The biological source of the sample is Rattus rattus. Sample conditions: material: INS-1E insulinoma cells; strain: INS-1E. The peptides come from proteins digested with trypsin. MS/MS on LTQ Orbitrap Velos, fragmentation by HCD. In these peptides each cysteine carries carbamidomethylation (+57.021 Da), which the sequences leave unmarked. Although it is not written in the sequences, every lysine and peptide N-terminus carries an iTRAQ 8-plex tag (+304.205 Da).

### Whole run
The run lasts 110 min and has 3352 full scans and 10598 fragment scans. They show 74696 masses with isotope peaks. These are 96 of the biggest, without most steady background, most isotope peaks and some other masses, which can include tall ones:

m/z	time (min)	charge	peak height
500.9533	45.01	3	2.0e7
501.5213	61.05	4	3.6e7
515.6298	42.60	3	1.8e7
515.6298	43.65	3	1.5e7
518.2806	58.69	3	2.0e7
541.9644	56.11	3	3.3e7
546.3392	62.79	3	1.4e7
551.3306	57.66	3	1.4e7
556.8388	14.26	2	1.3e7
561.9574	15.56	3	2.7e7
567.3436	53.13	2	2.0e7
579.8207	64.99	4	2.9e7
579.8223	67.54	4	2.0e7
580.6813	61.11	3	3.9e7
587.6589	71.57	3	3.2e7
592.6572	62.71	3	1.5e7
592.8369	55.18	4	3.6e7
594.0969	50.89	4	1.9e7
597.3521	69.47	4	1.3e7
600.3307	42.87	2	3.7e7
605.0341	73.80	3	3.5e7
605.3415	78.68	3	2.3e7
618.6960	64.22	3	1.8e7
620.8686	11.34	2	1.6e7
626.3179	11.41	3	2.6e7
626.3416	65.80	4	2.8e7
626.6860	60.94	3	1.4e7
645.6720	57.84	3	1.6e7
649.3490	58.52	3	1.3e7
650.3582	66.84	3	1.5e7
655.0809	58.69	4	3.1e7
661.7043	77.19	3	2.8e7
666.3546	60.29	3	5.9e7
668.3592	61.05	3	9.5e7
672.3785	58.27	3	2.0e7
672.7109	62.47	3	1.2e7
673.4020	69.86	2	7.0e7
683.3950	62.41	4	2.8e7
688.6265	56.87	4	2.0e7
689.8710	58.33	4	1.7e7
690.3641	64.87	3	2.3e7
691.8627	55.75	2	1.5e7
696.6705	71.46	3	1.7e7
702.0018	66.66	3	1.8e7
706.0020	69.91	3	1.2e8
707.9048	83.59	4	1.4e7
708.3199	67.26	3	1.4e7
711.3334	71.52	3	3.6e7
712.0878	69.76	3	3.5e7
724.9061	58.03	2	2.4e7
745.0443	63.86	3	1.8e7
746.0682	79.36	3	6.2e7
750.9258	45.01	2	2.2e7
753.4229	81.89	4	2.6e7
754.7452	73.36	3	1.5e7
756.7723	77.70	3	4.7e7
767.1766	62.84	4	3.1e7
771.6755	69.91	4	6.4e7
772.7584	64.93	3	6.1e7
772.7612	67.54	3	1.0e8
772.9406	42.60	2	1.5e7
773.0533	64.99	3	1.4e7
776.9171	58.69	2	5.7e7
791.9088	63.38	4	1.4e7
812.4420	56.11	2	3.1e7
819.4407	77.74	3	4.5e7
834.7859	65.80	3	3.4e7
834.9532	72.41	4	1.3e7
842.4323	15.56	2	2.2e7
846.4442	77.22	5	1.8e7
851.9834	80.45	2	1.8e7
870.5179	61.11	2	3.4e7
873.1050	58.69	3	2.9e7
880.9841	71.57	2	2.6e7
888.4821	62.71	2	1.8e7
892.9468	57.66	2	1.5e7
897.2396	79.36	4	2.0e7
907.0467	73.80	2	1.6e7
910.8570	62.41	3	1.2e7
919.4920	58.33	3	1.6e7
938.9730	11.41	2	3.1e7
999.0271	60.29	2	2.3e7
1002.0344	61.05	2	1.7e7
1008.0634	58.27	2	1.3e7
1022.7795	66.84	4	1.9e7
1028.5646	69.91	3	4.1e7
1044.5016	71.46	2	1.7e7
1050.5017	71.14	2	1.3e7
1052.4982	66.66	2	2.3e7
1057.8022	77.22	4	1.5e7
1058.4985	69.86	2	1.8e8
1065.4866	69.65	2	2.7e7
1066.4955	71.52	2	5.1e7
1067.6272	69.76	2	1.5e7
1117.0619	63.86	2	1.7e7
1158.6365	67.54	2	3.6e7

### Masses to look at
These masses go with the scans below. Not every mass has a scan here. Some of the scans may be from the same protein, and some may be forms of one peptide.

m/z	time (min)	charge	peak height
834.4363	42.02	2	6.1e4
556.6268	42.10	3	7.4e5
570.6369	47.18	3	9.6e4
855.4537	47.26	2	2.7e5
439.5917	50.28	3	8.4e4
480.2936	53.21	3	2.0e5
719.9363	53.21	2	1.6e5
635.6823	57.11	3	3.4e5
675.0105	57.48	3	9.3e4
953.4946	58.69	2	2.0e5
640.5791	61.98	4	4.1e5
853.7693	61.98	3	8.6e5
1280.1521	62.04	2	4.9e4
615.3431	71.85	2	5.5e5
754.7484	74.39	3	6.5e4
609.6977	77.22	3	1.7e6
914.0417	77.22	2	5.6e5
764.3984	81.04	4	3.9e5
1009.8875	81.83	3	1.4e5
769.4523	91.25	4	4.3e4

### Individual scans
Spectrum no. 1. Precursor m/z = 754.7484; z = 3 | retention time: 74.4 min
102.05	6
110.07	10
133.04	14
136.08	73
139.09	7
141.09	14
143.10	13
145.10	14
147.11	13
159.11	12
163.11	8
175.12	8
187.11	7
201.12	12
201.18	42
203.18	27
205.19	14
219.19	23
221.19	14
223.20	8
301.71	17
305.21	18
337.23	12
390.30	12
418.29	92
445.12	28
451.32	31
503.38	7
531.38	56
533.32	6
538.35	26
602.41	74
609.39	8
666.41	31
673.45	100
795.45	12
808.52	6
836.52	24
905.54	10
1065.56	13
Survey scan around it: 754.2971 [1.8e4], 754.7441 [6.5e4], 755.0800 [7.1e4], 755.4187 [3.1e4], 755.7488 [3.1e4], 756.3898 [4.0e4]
What it could be:
- LIAAYCSVGDIEGASK [99%]
Peaks accounted for:
mz,ion
451.32,y1+
538.35,y2+
609.39,y3+
666.41,y4+
795.45,y5+
418.29,b1+
531.38,b2+
602.41,b3+
673.45,b4+
836.52,b5+
1065.56,b7-H2O+
390.30,a1+
503.38,a2+
808.52,a5+
159.11,internal SV-CO
187.11,internal SV
102.05,imm E
133.04,imm C(cam)
136.08,imm Y
305.21,intact tag

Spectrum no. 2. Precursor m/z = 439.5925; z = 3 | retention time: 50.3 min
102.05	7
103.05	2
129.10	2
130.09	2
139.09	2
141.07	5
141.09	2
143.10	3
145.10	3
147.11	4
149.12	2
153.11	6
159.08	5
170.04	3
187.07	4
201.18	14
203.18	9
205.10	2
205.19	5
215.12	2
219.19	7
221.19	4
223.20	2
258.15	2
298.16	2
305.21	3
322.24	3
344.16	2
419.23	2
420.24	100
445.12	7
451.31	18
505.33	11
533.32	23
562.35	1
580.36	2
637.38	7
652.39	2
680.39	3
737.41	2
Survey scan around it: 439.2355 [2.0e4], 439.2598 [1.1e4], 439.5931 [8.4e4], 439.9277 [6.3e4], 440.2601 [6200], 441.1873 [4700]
What it could be: not identified

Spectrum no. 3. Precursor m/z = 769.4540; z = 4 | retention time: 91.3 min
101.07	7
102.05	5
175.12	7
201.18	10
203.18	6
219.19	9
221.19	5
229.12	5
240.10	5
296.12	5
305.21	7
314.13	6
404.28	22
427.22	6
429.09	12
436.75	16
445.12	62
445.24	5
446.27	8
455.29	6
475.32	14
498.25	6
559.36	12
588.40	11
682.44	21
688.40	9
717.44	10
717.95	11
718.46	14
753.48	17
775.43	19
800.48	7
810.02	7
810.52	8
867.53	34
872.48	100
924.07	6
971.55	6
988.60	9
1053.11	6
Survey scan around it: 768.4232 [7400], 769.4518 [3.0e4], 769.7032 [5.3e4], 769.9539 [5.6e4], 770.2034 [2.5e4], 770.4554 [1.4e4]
What it could be:
- VALETLKAALDLEQVPSELAVTR [99%]
Peaks accounted for:
mz,ion
175.12,y1+
446.27,y4+
559.36,y5+
688.40,y6+
775.43,y7+
872.48,y8+
436.75,y8++
971.55,y9+
404.28,b1+
475.32,b2+
588.40,b3+
717.44,b4+
682.44,b7++
717.95,b8++
753.48,b9++
810.02,b10++
867.53,b11++
924.07,b12++
988.60,b13++
800.48,b5-H2O+
229.12,internal LD
296.12,internal PSE-H2O
314.13,internal PSE
427.22,internal PSEL
498.25,internal PSELA
101.07,imm Q
102.05,imm E
305.21,intact tag
718.46,b8++ isotope
810.52,b10++ isotope

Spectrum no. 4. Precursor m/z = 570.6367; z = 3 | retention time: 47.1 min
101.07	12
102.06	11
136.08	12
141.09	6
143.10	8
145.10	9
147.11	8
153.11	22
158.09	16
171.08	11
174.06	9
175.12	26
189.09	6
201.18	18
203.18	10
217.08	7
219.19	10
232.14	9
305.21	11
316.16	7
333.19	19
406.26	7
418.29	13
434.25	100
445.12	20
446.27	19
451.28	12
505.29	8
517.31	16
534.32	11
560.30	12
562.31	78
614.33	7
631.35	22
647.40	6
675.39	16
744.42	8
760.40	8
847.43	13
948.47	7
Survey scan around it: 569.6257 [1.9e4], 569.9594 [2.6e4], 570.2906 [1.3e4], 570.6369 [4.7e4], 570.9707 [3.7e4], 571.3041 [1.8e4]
What it could be:
- EQLSTSENALTGR [99%]
Peaks accounted for:
mz,ion
175.12,y1+
232.14,y2+
333.19,y3+
446.27,y4+
517.31,y5+
631.35,y6+
760.40,y7+
847.43,y8+
948.47,y9+
434.25,b1+
562.31,b2+
675.39,b3+
158.09,y1-NH3+
316.16,y3-NH3+
614.33,y6-NH3+
744.42,b4-H2O+
406.26,a1+
534.32,a2+
647.40,a3+
171.08,internal ST-H2O
189.09,internal ST
217.08,internal SE
101.07,imm Q
102.06,imm E
305.21,intact tag

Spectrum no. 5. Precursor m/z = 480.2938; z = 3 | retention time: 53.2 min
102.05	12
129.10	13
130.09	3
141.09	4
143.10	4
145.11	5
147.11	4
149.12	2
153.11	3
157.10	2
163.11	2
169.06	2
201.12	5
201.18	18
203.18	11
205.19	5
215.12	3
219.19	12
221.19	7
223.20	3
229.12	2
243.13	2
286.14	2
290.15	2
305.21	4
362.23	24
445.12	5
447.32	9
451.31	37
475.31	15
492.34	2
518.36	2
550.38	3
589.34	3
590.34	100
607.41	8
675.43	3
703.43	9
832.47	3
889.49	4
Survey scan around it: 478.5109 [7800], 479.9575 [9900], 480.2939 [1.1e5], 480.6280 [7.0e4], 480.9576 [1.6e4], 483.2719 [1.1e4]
What it could be:
- GLDIEGVK [99%]
Peaks accounted for:
mz,ion
451.31,y1+
550.38,y2+
607.41,y3+
362.23,b1+
475.31,b2+
590.34,b3+
703.43,b4+
832.47,b5+
889.49,b6+
447.32,a2+
675.43,a4+
129.10,internal GV-CO
157.10,internal GV
201.12,internal LD-CO
229.12,internal LD
243.13,internal IE
286.14,internal EGV
102.05,imm E
305.21,intact tag

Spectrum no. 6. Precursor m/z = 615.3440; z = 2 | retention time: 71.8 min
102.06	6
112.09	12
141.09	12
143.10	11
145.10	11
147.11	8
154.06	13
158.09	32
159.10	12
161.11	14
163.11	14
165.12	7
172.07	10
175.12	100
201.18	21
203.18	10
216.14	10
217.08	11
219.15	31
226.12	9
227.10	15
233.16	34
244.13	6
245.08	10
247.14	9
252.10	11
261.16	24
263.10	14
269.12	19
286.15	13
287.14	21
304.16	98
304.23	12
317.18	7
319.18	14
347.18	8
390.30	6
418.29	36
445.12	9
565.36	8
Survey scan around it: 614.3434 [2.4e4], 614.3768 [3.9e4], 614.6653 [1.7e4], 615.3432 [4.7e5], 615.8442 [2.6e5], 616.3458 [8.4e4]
What it could be:
- LFVFDER [98%]
Peaks accounted for:
mz,ion
175.12,y1+
304.16,y2+
418.29,b1+
565.36,b2+
158.09,y1-NH3+
286.15,y2-H2O+
287.14,y2-NH3+
390.30,a1+
217.08,internal DE-CO
219.15,internal FV-CO
245.08,internal DE
247.14,internal FV
263.10,internal FD
102.06,imm E
112.09,imm R-NH3

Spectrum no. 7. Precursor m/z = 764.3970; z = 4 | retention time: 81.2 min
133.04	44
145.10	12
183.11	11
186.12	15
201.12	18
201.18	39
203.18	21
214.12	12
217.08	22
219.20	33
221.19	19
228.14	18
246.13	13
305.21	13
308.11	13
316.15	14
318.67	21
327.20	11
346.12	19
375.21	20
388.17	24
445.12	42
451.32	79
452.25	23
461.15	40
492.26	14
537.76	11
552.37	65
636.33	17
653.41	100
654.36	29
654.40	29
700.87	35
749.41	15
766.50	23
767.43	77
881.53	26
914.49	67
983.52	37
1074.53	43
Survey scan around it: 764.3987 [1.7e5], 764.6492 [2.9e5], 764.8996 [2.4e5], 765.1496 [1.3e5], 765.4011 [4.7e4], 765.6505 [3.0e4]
What it could be:
- M(ox)TTLFCINVLSEVCGQDITTK [99%]
Peaks accounted for:
mz,ion
451.32,y1+
552.37,y2+
653.41,y3+
327.20,y3++
766.50,y4+
881.53,y5+
452.25,b1+
767.43,b4+
914.49,b5+
1074.53,b6+
636.33,b3-H2O+
749.41,b4-H2O+
183.11,internal LS-H2O
186.12,internal NV-CO
201.12,internal LS
214.12,internal NV
217.08,internal SE
228.14,internal IN
308.11,internal FC
316.15,internal SEV
346.12,internal CGQ
388.17,internal CIN
461.15,internal CGQD
133.04,imm C(cam)
305.21,intact tag

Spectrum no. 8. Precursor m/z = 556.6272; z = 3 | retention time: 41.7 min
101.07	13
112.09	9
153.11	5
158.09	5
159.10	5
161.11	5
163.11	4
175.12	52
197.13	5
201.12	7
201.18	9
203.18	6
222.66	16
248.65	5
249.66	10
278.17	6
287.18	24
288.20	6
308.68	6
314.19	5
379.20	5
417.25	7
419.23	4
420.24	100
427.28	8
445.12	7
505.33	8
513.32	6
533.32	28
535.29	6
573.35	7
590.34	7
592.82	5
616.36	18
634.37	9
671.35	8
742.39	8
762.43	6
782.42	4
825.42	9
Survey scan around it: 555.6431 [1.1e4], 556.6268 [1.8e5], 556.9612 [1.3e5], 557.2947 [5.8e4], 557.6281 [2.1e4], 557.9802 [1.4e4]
What it could be:
- DLTQM(ox)ADELRR [99%]
Peaks accounted for:
mz,ion
175.12,y1+
222.66,y3++
573.35,y4+
287.18,y4++
420.24,b1+
533.32,b2+
634.37,b3+
762.43,b4+
158.09,y1-NH3+
314.19,y2-NH3+
427.28,y3-NH3+
278.17,y4-H2O++
671.35,y5-NH3+
742.39,y6-NH3+
616.36,b3-H2O+
505.33,a2+
535.29,prec-CH4SO+++
101.07,imm Q
112.09,imm R-NH3

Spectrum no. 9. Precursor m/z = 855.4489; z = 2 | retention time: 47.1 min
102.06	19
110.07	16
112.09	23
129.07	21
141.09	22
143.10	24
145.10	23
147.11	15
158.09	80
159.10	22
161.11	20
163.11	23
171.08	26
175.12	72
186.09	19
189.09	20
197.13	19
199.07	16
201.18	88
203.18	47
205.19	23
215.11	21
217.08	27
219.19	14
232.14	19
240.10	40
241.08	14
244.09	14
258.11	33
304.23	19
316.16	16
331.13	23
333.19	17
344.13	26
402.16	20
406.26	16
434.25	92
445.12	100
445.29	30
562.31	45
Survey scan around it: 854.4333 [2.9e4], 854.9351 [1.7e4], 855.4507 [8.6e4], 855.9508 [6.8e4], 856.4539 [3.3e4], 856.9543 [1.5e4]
The same neutral mass as scan 4, in a different charge state and at about the same time. Recurring here: that scan's b1+, b2+, y1+, y2+ and y3+.
What it could be:
- EQLSTSENALTGR [90%]
Peaks accounted for:
mz,ion
175.12,y1+
232.14,y2+
333.19,y3+
434.25,b1+
562.31,b2+
158.09,y1-NH3+
215.11,y2-NH3+
316.16,y3-NH3+
406.26,a1+
331.13,internal SEN
402.16,internal SENA
102.06,imm E
112.09,imm R-NH3

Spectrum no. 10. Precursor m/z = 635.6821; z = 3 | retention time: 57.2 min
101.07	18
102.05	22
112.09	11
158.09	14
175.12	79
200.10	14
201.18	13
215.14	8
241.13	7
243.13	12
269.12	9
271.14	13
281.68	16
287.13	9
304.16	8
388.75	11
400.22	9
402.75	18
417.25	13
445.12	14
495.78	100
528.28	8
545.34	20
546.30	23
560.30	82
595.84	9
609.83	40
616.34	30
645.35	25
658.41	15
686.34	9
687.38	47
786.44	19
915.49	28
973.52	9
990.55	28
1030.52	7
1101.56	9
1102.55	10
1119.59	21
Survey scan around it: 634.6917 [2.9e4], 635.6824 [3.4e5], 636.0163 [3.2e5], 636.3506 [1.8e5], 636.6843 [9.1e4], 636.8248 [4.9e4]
What it could be:
- TRLEADEVAAQLER [99%]
Peaks accounted for:
mz,ion
175.12,y1+
304.16,y2+
417.25,y3+
616.34,y5+
687.38,y6+
786.44,y7+
915.49,y8+
1030.52,y9+
1101.56,y10+
281.68,b2++
402.75,b4++
990.55,b6+
495.78,b6++
1119.59,b7+
560.30,b7++
609.83,b8++
645.35,b9++
158.09,y1-NH3+
287.13,y2-NH3+
400.22,y3-NH3+
528.28,y4-NH3+
545.34,b2-NH3+
658.41,b3-NH3+
973.52,b6-NH3+
1102.55,b7-NH3+
200.10,internal AQ
215.14,internal LE-CO
243.13,internal LE
271.14,internal AAQ
101.07,imm Q
102.05,imm E
112.09,imm R-NH3

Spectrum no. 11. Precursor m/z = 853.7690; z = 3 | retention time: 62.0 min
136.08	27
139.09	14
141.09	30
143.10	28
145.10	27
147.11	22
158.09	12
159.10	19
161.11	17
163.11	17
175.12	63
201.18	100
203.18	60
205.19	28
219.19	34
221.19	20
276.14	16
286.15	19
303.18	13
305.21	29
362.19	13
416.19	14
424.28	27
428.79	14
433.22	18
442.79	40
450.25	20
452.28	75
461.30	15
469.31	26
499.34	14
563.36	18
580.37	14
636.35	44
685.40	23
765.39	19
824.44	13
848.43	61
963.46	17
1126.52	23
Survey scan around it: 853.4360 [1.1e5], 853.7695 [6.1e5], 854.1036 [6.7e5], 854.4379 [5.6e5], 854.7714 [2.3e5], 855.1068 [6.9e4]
What it could be:
- FKLQEDYDM(ox)ESVFQR [99%]
Peaks accounted for:
mz,ion
175.12,y1+
303.18,y2+
450.25,y3+
636.35,y5+
765.39,y6+
452.28,b1+
442.79,b2++
499.34,b3++
563.36,b4++
685.40,b6++
824.44,b8++
158.09,y1-NH3+
286.15,y2-NH3+
433.22,y3-NH3+
848.43,y7-CH4SO+
963.46,y8-CH4SO+
1126.52,y9-CH4SO+
424.28,a1+
276.14,internal FQ
136.08,imm Y
305.21,intact tag

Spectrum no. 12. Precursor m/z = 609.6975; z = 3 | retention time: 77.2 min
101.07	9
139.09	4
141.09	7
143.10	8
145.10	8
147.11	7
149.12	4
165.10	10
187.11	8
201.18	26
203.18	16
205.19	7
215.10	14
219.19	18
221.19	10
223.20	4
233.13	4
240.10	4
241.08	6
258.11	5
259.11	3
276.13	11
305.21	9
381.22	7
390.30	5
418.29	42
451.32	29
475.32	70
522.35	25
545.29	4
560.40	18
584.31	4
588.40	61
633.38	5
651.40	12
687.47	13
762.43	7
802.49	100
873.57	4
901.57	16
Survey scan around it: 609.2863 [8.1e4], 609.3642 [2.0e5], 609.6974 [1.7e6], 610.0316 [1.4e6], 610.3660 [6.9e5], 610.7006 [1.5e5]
What it could be:
- LGIVDVFQEAK [99%]
Peaks accounted for:
mz,ion
451.32,y1+
522.35,y2+
651.40,y3+
418.29,b1+
475.32,b2+
588.40,b3+
687.47,b4+
802.49,b5+
901.57,b6+
633.38,y3-H2O+
762.43,y4-NH3+
381.22,y4-H2O++
390.30,a1+
560.40,a3+
873.57,a6+
187.11,internal VD-CO
215.10,internal VD
240.10,internal QE-H2O
258.11,internal QE
276.13,internal FQ
101.07,imm Q
305.21,intact tag

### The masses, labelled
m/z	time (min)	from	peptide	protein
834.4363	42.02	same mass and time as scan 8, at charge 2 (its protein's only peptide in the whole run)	DLTQM(ox)ADELRR	Naa10 (rests on one peptide)
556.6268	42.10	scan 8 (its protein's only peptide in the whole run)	DLTQM(ox)ADELRR	Naa10 (rests on one peptide)
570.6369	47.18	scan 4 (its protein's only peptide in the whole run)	EQLSTSENALTGR	Arnt (rests on one peptide)
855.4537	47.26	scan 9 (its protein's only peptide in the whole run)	EQLSTSENALTGR	Arnt (rests on one peptide)
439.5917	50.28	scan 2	unlabelled	-
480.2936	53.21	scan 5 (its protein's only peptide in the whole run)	GLDIEGVK	Ddx27 (rests on one peptide)
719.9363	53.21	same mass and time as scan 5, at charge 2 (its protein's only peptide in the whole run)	GLDIEGVK	Ddx27 (rests on one peptide)
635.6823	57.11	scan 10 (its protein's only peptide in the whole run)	TRLEADEVAAQLER	Odf2 (rests on one peptide)
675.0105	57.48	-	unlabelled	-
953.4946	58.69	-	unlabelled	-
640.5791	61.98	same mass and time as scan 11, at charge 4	FKLQEDYDM(ox)ESVFQR	Serpinb9
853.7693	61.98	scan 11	FKLQEDYDM(ox)ESVFQR	Serpinb9
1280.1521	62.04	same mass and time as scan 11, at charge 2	FKLQEDYDM(ox)ESVFQR	Serpinb9
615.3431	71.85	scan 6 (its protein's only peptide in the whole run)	LFVFDER	Tstd2 (rests on one peptide)
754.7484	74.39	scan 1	LIAAYCSVGDIEGASK	Lrpprc
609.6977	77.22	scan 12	LGIVDVFQEAK	Serpinb9
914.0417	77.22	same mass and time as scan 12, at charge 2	LGIVDVFQEAK	Serpinb9
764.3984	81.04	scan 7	M(ox)TTLFCINVLSEVCGQDITTK	Ppp2r1a
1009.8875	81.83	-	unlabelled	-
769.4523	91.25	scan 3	VALETLKAALDLEQVPSELAVTR	Lrpprc

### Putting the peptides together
- Scans 1 and 3: 2 peptides of Leucine-rich PPR motif-containing protein, mitochondrial (Lrpprc, Q5SGE0, Rattus norvegicus). These scans cover residues 202-217 and 1121-1143 of its 1392 residues.
- Scans 11 and 12: 2 peptides of Serpin family B member 9 (Serpinb9, A0A8I6A0T8, Rattus norvegicus). These scans cover residues 294-319 of its 396 residues.